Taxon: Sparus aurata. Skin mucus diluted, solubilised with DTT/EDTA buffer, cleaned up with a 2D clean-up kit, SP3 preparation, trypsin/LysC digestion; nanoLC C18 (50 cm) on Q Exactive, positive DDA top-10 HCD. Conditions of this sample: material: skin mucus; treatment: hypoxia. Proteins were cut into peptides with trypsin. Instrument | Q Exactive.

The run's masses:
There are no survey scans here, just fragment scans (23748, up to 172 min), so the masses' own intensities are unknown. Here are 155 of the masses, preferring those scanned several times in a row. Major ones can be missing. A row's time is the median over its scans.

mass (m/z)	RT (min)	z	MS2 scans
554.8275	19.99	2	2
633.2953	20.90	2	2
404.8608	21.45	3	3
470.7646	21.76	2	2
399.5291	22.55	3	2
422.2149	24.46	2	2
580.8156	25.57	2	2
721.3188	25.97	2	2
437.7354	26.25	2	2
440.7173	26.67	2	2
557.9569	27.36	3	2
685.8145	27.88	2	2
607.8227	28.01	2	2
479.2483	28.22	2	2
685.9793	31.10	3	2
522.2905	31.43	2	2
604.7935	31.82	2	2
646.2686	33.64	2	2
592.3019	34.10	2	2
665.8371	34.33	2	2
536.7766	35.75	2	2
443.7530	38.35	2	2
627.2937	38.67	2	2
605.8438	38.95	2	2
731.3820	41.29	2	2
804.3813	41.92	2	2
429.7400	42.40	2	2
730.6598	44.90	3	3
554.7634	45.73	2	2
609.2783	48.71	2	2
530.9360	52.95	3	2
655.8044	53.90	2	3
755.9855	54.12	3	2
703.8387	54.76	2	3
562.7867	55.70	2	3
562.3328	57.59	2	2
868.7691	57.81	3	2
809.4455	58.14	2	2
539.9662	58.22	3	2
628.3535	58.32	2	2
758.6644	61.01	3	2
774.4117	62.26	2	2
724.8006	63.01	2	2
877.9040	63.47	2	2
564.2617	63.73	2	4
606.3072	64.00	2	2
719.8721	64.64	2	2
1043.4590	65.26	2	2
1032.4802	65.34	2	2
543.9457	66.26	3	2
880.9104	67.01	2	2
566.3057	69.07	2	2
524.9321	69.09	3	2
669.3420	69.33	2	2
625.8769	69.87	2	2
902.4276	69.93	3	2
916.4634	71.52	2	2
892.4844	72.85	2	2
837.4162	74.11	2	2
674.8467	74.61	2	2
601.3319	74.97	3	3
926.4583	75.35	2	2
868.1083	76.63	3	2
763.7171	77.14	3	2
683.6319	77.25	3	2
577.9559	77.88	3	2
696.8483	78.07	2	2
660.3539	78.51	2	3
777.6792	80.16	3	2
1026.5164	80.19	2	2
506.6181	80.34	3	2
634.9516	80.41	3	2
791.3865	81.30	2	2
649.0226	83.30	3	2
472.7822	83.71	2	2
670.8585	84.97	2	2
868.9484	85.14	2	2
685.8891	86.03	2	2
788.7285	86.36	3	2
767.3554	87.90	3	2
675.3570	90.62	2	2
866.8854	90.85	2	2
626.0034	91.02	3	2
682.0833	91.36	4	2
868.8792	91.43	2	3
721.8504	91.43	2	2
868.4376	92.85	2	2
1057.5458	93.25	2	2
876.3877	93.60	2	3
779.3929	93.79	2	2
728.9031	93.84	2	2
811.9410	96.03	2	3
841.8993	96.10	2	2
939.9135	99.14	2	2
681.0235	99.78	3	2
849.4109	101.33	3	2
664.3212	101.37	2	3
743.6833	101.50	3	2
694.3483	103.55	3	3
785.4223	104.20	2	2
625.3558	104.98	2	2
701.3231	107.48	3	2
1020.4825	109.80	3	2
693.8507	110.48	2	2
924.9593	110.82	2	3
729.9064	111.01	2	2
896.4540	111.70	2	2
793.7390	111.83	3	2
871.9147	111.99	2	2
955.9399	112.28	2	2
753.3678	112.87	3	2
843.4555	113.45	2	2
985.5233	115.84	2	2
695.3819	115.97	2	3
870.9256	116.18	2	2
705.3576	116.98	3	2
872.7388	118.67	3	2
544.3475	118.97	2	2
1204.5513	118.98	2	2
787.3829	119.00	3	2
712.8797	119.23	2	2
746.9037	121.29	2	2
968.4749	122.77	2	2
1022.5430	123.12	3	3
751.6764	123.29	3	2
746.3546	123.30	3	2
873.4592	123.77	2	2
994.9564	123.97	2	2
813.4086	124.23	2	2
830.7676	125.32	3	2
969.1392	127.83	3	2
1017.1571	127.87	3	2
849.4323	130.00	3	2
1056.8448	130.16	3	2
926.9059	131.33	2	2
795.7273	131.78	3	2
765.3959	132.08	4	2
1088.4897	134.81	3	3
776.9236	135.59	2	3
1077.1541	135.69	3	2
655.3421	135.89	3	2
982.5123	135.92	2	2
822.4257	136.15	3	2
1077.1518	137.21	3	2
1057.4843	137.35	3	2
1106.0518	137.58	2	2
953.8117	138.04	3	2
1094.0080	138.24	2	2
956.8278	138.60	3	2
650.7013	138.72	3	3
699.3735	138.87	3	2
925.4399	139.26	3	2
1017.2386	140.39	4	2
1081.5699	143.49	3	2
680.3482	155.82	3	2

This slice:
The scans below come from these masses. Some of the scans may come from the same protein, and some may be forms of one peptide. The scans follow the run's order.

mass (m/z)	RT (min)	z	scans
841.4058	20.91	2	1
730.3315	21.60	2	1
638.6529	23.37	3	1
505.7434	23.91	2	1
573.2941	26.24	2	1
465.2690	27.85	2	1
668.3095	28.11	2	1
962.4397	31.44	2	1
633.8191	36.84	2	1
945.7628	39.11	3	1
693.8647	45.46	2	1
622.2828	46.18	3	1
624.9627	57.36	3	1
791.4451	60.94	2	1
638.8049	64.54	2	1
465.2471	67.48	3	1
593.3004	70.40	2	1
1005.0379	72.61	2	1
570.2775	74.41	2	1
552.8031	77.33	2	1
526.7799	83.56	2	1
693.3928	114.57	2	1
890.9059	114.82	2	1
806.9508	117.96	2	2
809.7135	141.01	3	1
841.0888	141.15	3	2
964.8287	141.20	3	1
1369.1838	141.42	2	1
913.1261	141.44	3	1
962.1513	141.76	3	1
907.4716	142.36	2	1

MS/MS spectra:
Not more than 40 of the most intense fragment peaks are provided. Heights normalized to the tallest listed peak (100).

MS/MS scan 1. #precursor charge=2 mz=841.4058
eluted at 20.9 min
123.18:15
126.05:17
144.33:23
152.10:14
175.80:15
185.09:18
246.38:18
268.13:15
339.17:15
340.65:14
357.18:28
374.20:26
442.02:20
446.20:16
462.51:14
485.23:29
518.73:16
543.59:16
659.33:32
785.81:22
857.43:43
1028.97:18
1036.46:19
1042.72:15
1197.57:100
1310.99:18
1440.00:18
Putative peptide: SPTAQPENPTPAAGSEK
Conf.: very likely
Annotated peaks:
b2 185.09
b3-H2O 268.13
b4-H2O 339.17
b4 357.18
b5 485.23
y7 659.33
y9 857.43
y12 1197.57

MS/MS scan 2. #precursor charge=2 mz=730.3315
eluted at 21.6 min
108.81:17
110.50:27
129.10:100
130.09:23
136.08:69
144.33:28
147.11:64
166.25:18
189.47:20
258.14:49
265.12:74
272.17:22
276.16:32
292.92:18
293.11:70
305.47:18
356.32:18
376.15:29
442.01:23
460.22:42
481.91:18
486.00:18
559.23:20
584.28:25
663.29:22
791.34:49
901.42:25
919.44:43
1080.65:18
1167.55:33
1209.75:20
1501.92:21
Putative peptide: YETFKQEEEEK
Conf.: near certain
Annotated peaks:
y1-H2O 129.10
y1-NH3 130.09
imm. Y 136.08
y1 147.11
y2-H2O 258.14
a2 265.12
y2 276.16
b2 293.11
b3-H2O 376.15
y7²⁺ 460.22
y9²⁺ 584.28
y5 663.29
y6 791.34
y7-H2O 901.42
y7 919.44
y9 1167.55

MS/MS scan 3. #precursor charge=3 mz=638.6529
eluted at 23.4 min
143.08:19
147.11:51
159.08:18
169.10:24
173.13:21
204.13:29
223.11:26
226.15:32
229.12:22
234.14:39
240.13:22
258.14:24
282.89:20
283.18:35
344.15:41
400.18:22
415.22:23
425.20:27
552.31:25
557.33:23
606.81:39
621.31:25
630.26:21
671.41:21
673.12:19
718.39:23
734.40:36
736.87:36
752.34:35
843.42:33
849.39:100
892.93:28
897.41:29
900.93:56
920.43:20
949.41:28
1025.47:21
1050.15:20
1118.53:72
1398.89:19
Putative peptide: no peptide assigned

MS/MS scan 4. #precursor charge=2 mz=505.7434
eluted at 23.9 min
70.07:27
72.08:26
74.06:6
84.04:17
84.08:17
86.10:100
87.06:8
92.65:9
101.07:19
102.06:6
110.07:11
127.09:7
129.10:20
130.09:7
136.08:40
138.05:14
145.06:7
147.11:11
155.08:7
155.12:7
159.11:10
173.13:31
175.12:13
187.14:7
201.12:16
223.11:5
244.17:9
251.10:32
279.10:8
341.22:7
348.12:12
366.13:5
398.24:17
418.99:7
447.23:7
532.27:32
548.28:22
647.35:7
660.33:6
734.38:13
Putative peptide: LSYDPSNSK
Conf.: very likely
Annotated peaks:
imm. P 70.07
imm. K-NH3 84.08
imm. L/I 86.10
imm. N 87.06
y1-H2O 129.10
y1-NH3 130.09
imm. Y 136.08
y1 147.11
a2 173.13
b2 201.12
int SY-CO 223.11
int SY 251.10
int YD 279.10
int SYD-H2O 348.12
int SYD 366.13
y5 532.27

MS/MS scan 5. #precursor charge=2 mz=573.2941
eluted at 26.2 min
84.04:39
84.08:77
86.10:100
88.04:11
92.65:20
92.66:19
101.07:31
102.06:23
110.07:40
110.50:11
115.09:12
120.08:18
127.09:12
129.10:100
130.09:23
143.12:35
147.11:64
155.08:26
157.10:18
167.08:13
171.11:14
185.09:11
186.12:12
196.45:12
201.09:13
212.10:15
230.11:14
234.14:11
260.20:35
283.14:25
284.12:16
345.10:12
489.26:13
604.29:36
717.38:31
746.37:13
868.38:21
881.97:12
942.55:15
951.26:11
Putative peptide: QATQIDNDLK
Conf.: very likely
Annotated peaks:
imm. Q-NH3 84.04
imm. K-NH3 84.08
imm. L/I 86.10
imm. D 88.04
a1 101.07
y1-H2O 129.10
y1-NH3 130.09
y1 147.11
y2 260.20
b3-H2O 283.14
b3-NH3 284.12
int DND 345.10
y4 489.26
y5 604.29
y6 717.38
b8-H2O 868.38

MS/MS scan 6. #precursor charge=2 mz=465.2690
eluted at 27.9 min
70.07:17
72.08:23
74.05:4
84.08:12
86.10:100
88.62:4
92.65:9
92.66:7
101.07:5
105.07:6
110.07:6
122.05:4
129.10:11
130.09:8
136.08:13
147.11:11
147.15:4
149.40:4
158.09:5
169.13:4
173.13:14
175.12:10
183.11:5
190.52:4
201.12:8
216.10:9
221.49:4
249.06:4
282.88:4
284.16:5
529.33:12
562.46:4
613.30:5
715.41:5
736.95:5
Putative peptide: no confident match

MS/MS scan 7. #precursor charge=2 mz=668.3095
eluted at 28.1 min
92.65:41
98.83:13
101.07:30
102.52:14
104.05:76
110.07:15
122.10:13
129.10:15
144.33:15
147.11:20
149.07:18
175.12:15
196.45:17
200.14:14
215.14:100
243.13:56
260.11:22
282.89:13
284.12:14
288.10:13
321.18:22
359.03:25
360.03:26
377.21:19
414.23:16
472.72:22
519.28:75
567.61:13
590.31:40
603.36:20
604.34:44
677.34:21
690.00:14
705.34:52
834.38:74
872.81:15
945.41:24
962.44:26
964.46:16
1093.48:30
Putative peptide: ELMQEDAPTSSK
Conf.: near certain
Annotated peaks:
imm. Q 101.07
imm. M 104.05
y1-H2O 129.10
y1 147.11
a2 215.14
b2 243.13
int MQ 260.11
int DAP 284.12
y3 321.18
y9-H2O²⁺ 472.72
y5 519.28
y6 590.31
y7 705.34
y8 834.38
y9-NH3 945.41
y9 962.44
y10 1093.48

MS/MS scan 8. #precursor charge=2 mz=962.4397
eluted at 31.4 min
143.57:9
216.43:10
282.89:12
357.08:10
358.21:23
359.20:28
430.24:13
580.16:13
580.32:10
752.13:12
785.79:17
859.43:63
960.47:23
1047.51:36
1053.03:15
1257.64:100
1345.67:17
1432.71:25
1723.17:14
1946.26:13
Putative peptide: GC(cam)STSSSPLSTPSSSAAPSR
Conf.: very likely
Annotated peaks:
y3 359.20
y4 430.24
y9 859.43
y10 960.47
y11 1047.51
y13 1257.64

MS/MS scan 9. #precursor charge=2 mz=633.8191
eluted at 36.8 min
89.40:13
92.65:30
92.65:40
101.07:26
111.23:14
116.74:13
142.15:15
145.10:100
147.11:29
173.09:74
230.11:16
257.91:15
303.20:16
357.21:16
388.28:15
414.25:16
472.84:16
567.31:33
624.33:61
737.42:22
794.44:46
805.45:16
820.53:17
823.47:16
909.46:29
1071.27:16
Putative peptide: TAGQDGLGYTGVK
Conf.: near certain
Annotated peaks:
imm. Q 101.07
a2 145.10
y1 147.11
b2 173.09
b3 230.11
y3 303.20
y5 567.31
y6 624.33
y7 737.42
y8 794.44
y9 909.46

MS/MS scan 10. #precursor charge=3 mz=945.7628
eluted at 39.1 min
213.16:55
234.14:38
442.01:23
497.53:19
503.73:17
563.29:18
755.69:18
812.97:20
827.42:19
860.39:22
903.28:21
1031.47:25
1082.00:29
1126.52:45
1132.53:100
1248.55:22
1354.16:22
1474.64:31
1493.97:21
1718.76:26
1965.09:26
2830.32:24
Putative peptide: VLEDTDTGSSIATASSSSPHSNDNVESK
Conf.: toss-up
Annotated peaks:
b2 213.16
y2 234.14
y21²⁺ 1031.47
y22²⁺ 1082.00
y10 1126.52
y14 1474.64

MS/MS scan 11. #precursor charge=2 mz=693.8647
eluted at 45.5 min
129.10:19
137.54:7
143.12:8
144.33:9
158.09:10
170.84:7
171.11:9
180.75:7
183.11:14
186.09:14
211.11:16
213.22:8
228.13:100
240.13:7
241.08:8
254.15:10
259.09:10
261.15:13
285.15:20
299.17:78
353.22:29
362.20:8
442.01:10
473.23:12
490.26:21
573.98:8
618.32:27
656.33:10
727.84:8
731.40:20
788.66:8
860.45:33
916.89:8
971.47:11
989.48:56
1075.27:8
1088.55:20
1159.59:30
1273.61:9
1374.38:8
Putative peptide: INAVEEIQQTNK
Conf.: near certain
Annotated peaks:
y1-H2O 129.10
int AV-CO 143.12
int NA-CO 158.09
int AV 171.11
int NA 186.09
b2-NH3 211.11
b2 228.13
int EE-H2O 241.08
int EE 259.09
y2 261.15
int NAV 285.15
b3 299.17
y3 362.20
y4-NH3 473.23
y4 490.26
y5 618.32
b6 656.33
y6 731.40
y7 860.45
y8-H2O 971.47
y8 989.48
y9 1088.55
y10 1159.59

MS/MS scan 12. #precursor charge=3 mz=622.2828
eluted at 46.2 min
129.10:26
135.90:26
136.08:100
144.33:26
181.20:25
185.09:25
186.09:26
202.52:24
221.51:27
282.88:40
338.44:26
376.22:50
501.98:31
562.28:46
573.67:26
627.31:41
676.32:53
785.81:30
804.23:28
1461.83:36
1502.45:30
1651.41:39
Putative peptide: SPELHEEFGYNADTQK
Conf.: very likely
Annotated peaks:
y1-H2O 129.10
imm. Y 136.08
b2 185.09
y3 376.22
y5 562.28
y6 676.32

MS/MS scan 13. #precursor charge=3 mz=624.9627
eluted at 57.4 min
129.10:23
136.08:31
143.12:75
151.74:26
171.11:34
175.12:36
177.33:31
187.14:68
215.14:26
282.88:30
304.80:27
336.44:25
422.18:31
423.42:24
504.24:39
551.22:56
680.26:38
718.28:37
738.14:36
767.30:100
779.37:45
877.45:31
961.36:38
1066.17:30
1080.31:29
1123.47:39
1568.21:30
Putative peptide: GLTLLDHEQVSEESC(cam)R
Conf.: very likely
Annotated peaks:
a2 143.12
b2 171.11
y1 175.12
y3 422.18
y4 551.22
y5 680.26
y6 767.30
y9 1123.47

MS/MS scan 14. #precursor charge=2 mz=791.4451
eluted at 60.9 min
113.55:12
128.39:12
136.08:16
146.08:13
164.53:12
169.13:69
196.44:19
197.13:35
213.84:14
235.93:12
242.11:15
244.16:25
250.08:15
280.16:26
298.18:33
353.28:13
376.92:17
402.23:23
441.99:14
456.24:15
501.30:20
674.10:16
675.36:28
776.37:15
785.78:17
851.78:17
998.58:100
Putative peptide: PVTASQPILSSVGPTK
Conf.: very likely
Annotated peaks:
a2 169.13
b2 197.13
b3-H2O 280.16
b3 298.18
y4 402.23
b5 456.24
y5 501.30
y7 675.36
y10 998.58

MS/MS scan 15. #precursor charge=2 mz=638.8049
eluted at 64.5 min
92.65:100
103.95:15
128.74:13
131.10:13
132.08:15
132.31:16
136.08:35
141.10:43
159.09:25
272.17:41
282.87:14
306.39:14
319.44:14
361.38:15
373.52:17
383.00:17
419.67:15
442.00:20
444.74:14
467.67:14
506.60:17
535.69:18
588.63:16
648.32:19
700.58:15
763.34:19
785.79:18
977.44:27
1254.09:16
Putative peptide: LWDVDSGEEVK
Conf.: very likely
Annotated peaks:
imm. W 159.09
a2 272.17
y6 648.32
y7 763.34
y9 977.44

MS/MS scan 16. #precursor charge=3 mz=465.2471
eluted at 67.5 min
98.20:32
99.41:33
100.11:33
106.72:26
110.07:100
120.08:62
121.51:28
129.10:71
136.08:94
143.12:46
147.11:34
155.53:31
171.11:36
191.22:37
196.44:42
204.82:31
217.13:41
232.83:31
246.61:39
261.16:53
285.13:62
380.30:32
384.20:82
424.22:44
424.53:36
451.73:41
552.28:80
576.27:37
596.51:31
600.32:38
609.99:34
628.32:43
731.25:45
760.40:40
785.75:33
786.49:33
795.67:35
Putative peptide: VFHPFITGAYNK
Conf.: near certain
Annotated peaks:
imm. H 110.07
imm. F 120.08
y1-H2O 129.10
imm. Y 136.08
y1 147.11
y2 261.16
b3 384.20
y3 424.22
y5 552.28
a5 600.32
b5 628.32

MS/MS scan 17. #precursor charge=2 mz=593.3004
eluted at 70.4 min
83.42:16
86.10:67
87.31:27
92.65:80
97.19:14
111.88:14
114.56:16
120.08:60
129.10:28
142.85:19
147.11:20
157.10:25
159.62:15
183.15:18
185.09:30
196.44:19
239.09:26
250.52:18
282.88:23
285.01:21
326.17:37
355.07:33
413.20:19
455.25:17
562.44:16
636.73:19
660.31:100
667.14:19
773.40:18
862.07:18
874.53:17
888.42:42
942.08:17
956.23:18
Putative peptide: SPLDLPC(cam)EVR
Conf.: very likely
Annotated peaks:
imm. L/I 86.10
a2 157.10
b2 185.09
int PLD 326.17
b4 413.20
y5 660.31
y6 773.40
y7 888.42

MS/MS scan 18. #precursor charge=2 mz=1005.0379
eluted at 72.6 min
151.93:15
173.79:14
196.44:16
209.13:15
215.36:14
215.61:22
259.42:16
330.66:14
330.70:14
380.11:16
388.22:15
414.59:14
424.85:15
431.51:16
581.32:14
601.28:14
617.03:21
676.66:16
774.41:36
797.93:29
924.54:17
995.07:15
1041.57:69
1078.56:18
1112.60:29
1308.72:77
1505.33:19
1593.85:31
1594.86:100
Putative peptide: GSASLPTSPVAPVAPSSAVASR
Conf.: toss-up
Annotated peaks:
y8 774.41
y11 1041.57
y12 1112.60
y14 1308.72
y17 1593.85

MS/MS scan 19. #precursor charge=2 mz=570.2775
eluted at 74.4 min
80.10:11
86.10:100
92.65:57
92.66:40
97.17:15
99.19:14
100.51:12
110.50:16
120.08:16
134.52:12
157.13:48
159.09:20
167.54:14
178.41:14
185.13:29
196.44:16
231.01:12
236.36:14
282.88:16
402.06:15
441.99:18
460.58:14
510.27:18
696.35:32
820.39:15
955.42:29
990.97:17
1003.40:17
Putative peptide: LASGDWFTSR
Conf.: very likely
Annotated peaks:
imm. L/I 86.10
imm. F 120.08
a2 157.13
imm. W 159.09
b2 185.13
y4 510.27
y5 696.35
y8 955.42

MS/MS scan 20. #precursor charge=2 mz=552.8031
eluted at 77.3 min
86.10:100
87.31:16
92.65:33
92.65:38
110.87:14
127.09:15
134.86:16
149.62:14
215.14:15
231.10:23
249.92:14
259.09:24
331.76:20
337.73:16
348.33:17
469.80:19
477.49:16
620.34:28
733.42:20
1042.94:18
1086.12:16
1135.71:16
Putative peptide: EELLTAMVAK
Conf.: likely
Annotated peaks:
imm. L/I 86.10
a2 231.10
b2 259.09
y6 620.34
y7 733.42

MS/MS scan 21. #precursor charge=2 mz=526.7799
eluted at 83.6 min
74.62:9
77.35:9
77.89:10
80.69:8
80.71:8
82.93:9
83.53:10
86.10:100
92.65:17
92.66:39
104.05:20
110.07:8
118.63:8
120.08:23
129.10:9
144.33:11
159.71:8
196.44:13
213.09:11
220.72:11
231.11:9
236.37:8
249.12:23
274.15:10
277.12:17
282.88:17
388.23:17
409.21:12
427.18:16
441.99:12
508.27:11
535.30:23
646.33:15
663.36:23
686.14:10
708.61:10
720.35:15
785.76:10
Putative peptide: EFLQFVNR
Conf.: near certain
Annotated peaks:
imm. L/I 86.10
imm. F 120.08
a2 249.12
b2 277.12
y3 388.23
y4 535.30
y5-NH3 646.33
y5 663.36

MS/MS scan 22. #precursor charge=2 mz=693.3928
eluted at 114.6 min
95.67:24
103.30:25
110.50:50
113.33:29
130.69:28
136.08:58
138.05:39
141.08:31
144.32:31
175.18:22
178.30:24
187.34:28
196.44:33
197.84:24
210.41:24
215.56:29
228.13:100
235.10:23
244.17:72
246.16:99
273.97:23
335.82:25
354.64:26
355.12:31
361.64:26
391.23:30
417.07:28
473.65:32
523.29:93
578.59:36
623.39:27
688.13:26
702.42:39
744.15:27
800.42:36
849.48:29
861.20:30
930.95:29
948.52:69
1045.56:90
Putative peptide: LNLPPYLTIDAR
Conf.: very likely
Annotated peaks:
imm. Y 136.08
b2 228.13
y2 246.16
y9²⁺ 523.29
y8 948.52
y9 1045.56

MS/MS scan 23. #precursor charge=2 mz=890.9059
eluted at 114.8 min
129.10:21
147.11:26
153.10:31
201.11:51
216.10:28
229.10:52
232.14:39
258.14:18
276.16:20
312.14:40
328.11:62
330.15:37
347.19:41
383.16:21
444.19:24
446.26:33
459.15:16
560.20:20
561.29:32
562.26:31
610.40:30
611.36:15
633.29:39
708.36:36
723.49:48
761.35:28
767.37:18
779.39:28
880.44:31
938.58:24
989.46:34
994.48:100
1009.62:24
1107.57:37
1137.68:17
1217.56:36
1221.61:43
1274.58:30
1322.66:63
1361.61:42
Putative peptide: DDPMTNLNTAFDVAEK
Conf.: near certain
Annotated peaks:
y1-H2O 129.10
y1 147.11
int PM-CO 201.11
int TN 216.10
int PM 229.10
y2-H2O 258.14
y2 276.16
int PMT-H2O 312.14
b3 328.11
int PMT 330.15
y3 347.19
int PMTN 444.19
y4 446.26
b4 459.15
b5 560.20
y5 561.29
y6 708.36
y14-NH3²⁺ 767.37
y7 779.39
y8 880.44
y9 994.48
y10 1107.57
y11 1221.61
y12 1322.66
Probable co-eluting peptide: RLLNLLSQAQTASGPMVEQASQDGR/3 at m/z 890.79, with y2 232.14, y5 562.26, b5 610.40, y6 633.29, b6 723.49, y7 761.35, b8 938.58, y9 989.46, b9 1009.62, b10 1137.68, y11 1217.56, y12 1274.58, y13 1361.61

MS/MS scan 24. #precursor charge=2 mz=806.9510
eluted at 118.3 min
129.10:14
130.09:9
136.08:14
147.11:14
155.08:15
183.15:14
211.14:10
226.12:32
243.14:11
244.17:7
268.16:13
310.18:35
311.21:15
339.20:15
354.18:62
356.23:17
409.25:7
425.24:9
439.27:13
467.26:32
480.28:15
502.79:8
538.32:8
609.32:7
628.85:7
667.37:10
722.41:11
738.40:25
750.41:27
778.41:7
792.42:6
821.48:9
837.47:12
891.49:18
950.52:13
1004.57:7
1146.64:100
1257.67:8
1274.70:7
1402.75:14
Putative peptide: LPGAQPVEVLEAVYK
Conf.: near certain
Annotated peaks:
y1-H2O 129.10
y1-NH3 130.09
imm. Y 136.08
y1 147.11
int PG 155.08
a2 183.15
b2 211.14
int QP 226.12
b3 268.16
y2 310.18
a4 311.21
b4 339.20
int PGAQ 354.18
y3 409.25
int PVEV 425.24
a5 439.27
b5 467.26
y4 480.28
int PVEVL 538.32
y5 609.32
y11-H2O²⁺ 628.85
int PVEVLE 667.37
y6 722.41
y14²⁺ 750.41
b8 792.42
y7 821.48
b9 891.49
y8 950.52
b10 1004.57
y10 1146.64
y11-NH3 1257.67
y11 1274.70
y13 1402.75

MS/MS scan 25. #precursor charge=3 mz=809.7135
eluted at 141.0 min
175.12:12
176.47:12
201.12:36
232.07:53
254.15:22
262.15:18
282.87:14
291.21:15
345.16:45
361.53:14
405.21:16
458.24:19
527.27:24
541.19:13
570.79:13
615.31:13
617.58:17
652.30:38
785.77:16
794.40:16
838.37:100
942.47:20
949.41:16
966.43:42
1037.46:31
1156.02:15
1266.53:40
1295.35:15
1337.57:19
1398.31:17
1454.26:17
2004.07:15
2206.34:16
Putative peptide: AC(cam)LISLGFDIANDAQGENEFSR
Conf.: near certain
Annotated peaks:
y1 175.12
int IS 201.12
b2 232.07
y2 262.15
b3 345.16
int SLGF 405.21
b4 458.24
b5-H2O 527.27
y5 652.30
y7 838.37
y8-NH3 949.41
y8 966.43
y9 1037.46
y11 1266.53
y12 1337.57

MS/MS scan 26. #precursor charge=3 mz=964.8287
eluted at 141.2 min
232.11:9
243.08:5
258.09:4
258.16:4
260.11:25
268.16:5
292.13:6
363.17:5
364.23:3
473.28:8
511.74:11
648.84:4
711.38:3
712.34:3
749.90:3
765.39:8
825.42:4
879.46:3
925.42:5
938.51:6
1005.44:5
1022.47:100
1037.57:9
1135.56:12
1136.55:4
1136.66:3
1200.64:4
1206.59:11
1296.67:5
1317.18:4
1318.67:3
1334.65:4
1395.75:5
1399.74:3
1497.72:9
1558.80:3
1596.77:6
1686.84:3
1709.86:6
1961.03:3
Putative peptide: VC(cam)VGGPSYIHLLVYQALPC(cam)YEGQLR
Conf.: very likely
Annotated peaks:
a2 232.11
int PC(cam) 258.09
b2 260.11
int YQ 292.13
int YQA 363.17
int IHL 364.23
y4 473.28
y8²⁺ 511.74
b12²⁺ 648.84
int PSYIHL 711.38
y6 765.39
b16²⁺ 879.46
y7 925.42
y8-NH3 1005.44
y8 1022.47
y9 1135.56
y10 1206.59
b12 1296.67
y23²⁺ 1317.18
y11 1334.65
b13 1395.75
y12 1497.72
b14 1558.80
y13 1596.77
b15 1686.84
y14 1709.86

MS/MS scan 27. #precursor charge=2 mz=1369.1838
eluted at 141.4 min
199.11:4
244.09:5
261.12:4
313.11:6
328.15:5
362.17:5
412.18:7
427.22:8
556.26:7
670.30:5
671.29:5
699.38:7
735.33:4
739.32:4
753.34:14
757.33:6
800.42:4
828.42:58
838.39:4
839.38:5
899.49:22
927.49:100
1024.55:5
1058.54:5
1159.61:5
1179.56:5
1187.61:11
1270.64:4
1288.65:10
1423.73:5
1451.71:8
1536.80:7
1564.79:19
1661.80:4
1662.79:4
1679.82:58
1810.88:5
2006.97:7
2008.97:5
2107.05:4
Putative peptide: VRNESLEVPYTYLDPTEVENSVAI
Conf.: very likely
Annotated peaks:
int PT 199.11
int NE 244.09
int PY 261.12
int PTE 328.15
int PYT 362.17
int LDPT 427.22
int PTEVE 556.26
int PTEVEN 670.30
b6 699.38
int PYTYLD 753.34
a7 800.42
b7 828.42
a8 899.49
b8 927.49
b9 1024.55
y10 1058.54
a10 1159.61
b10 1187.61
b11-H2O 1270.64
b11 1288.65
b12 1451.71
a13 1536.80
b13 1564.79
b14-H2O 1661.80
b14-NH3 1662.79
b14 1679.82
y16 1810.88
b17 2006.97

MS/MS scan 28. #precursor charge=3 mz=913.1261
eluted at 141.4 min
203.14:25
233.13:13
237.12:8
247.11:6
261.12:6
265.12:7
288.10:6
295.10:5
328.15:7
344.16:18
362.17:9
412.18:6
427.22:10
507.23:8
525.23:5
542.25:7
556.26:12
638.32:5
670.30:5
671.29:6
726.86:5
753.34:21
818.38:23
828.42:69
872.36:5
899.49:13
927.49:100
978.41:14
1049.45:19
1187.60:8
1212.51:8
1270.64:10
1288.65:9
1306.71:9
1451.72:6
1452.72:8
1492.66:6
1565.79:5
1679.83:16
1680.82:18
Same neutral mass as scan 27, at another charge and at about the same time. The peaks in common include scan 27's b7, b8, b10, b11, b12 and b14.
Putative peptide: VRNESLEVPYTYLDPTEVENSVAI
Conf.: very likely
Annotated peaks:
y2 203.14
int PY-CO 233.13
int YT-CO 237.12
int YT-H2O 247.11
int PY 261.12
int YT 265.12
int PTE 328.15
int PYT-H2O 344.16
int PYT 362.17
int LDPT 427.22
int PYTY 525.23
int PTEVE 556.26
int PYTYL 638.32
int PTEVEN 670.30
int PYTYLD 753.34
b7 828.42
a8 899.49
b8 927.49
b10 1187.60
b11-H2O 1270.64
b11 1288.65
b12 1451.72
b12 iso1 1452.72
b14 1679.83
b14 iso1 1680.82

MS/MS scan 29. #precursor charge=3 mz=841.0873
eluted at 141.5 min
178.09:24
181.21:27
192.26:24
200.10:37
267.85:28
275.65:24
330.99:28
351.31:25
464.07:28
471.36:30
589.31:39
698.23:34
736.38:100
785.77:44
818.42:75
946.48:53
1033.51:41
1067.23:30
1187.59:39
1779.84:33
Putative peptide: (pyro)-QLLHNFPPEQLTSSGAPFWSGPK
Conf.: very likely
Annotated peaks:
b5 589.31
b6 736.38
y7 818.42
y9 946.48
y10 1033.51
b10 1187.59

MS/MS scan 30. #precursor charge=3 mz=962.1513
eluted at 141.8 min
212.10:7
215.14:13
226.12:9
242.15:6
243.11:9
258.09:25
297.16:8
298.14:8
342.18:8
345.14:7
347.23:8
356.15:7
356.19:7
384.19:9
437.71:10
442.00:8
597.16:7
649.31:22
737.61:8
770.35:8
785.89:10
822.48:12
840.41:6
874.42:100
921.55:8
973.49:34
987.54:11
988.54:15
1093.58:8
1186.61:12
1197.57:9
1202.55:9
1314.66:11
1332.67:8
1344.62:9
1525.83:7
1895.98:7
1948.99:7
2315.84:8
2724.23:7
Putative peptide: ELPC(cam)PNTSIGQFLIQNVVPQASGESAK
Conf.: very likely
Annotated peaks:
int PN 212.10
a2 215.14
int PQ 226.12
int IQ 242.15
int QN 243.11
int PC(cam) 258.09
int PQA 297.16
int QNV 342.18
int ASGE 345.14
int IQN 356.19
int PQAS 384.19
y9²⁺ 437.71
y7 649.31
y9 874.42
y10 973.49
y12 1186.61
b11 1197.57
y13 1314.66
b12 1344.62

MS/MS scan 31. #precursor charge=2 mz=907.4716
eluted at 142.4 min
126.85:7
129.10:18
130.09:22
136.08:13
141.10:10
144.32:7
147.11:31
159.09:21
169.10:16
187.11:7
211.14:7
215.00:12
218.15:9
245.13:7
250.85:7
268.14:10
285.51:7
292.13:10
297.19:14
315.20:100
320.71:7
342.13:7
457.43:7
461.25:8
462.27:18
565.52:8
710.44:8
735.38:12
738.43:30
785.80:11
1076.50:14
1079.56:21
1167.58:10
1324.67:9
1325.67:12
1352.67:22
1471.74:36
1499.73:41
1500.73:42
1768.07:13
Putative peptide: (pyro)-QRLPLFPEDSWFPAK
Conf.: near certain
Annotated peaks:
y1-H2O 129.10
y1-NH3 130.09
int PA-CO 141.10
y1 147.11
imm. W 159.09
int PA 169.10
int LP 211.14
y2 218.15
int FP 245.13
b2 268.14
y3-H2O 297.19
y3 315.20
int PED 342.13
b4-NH3 461.25
y4 462.27
a6 710.44
y6 735.38
b6 738.43
y9 1076.50
b9 1079.56
a11 1324.67
a11 iso1 1325.67
b11 1352.67
a12 1471.74
b12 1499.73
b12 iso1 1500.73

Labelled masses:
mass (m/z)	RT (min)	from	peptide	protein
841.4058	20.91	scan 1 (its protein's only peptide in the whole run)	SPTAQPENPTPAAGSEK	si:dkey-92i15.4 (rests on one peptide)
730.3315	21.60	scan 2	YETFKQEEEEK	UCHL3
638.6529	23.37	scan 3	not assigned	-
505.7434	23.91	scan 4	LSYDPSNSK	cahz
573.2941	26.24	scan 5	QATQIDNDLK	a variant or close relative of ATP6V1C1
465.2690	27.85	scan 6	not assigned	-
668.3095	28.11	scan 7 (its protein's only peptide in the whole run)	ELMQEDAPTSSK	DIAPH1 (rests on one peptide)
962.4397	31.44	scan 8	GC(cam)STSSSPLSTPSSSAAPSR	CORO7
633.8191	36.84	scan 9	TAGQDGLGYTGVK	a variant or close relative of lys
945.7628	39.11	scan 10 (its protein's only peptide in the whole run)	VLEDTDTGSSIATASSSSPHSNDNVESK (uncertain)	Uncharacterized LOC115576412 (A0A671WK44), if the peptide is right (rests on one peptide)
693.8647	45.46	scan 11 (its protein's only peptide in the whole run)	INAVEEIQQTNK	Drebrin-like a (A0A671VT34) (rests on one peptide)
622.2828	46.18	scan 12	SPELHEEFGYNADTQK	ARFIP1
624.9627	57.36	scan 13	GLTLLDHEQVSEESC(cam)R	SAE1
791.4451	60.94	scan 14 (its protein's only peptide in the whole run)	PVTASQPILSSVGPTK	HECTD1 (rests on one peptide)
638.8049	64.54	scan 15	LWDVDSGEEVK	CORO7
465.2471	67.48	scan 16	VFHPFITGAYNK	HDLBP
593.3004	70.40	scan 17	SPLDLPC(cam)EVR	Arachidonate 12-lipoxygenase, 12R-type-like (A0A671WZH0)
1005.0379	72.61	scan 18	GSASLPTSPVAPVAPSSAVASR (uncertain)	ARFIP1, if the peptide is right
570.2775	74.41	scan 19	LASGDWFTSR	PPP2R1B
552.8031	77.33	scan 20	EELLTAMVAK (uncertain)	CORO7, if the peptide is right
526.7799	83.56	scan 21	EFLQFVNR	DNPEP
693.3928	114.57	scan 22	LNLPPYLTIDAR	RPS6KB2
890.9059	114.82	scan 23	DDPMTNLNTAFDVAEK	ACTN1
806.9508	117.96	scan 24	LPGAQPVEVLEAVYK	uba1
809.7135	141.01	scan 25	AC(cam)LISLGFDIANDAQGENEFSR	a variant or close relative of ACTN1
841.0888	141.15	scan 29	(pyro)-QLLHNFPPEQLTSSGAPFWSGPK	uba1
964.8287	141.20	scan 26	VC(cam)VGGPSYIHLLVYQALPC(cam)YEGQLR	Cystatin-B (A0A671W695)
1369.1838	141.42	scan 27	VRNESLEVPYTYLDPTEVENSVAI	Arachidonate 12-lipoxygenase, 12R-type-like (A0A671WZH0)
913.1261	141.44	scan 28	VRNESLEVPYTYLDPTEVENSVAI	Arachidonate 12-lipoxygenase, 12R-type-like (A0A671WZH0)
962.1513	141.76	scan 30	ELPC(cam)PNTSIGQFLIQNVVPQASGESAK	HSPA4
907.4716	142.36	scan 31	(pyro)-QRLPLFPEDSWFPAK	Arachidonate 12-lipoxygenase, 12R-type-like (A0A671WZH0)

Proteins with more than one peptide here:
- Scans 8 and 15: 2 peptides of Coronin (CORO7, A0A671Y994). These scans cover residues 423-442 and 625-635 of its 930 residues. Scan 20 may belong here too.
- Scans 17, 27, 28 and 31: 3 peptides of Arachidonate 12-lipoxygenase, 12R-type-like (LOC115592157, A0A671WZH0). These scans cover residues 74-88, 163-172 and 647-670 of its 670 residues.
- Scans 23 and 25: 2 peptides of Actinin, alpha 1 (ACTN1, A0A671YEA6) or of its close relatives.
- Scans 24 and 29: 2 peptides of E1 ubiquitin-activating enzyme (uba1, A0A671UQN0). These scans cover residues 712-726 and 757-779 of its 1090 residues.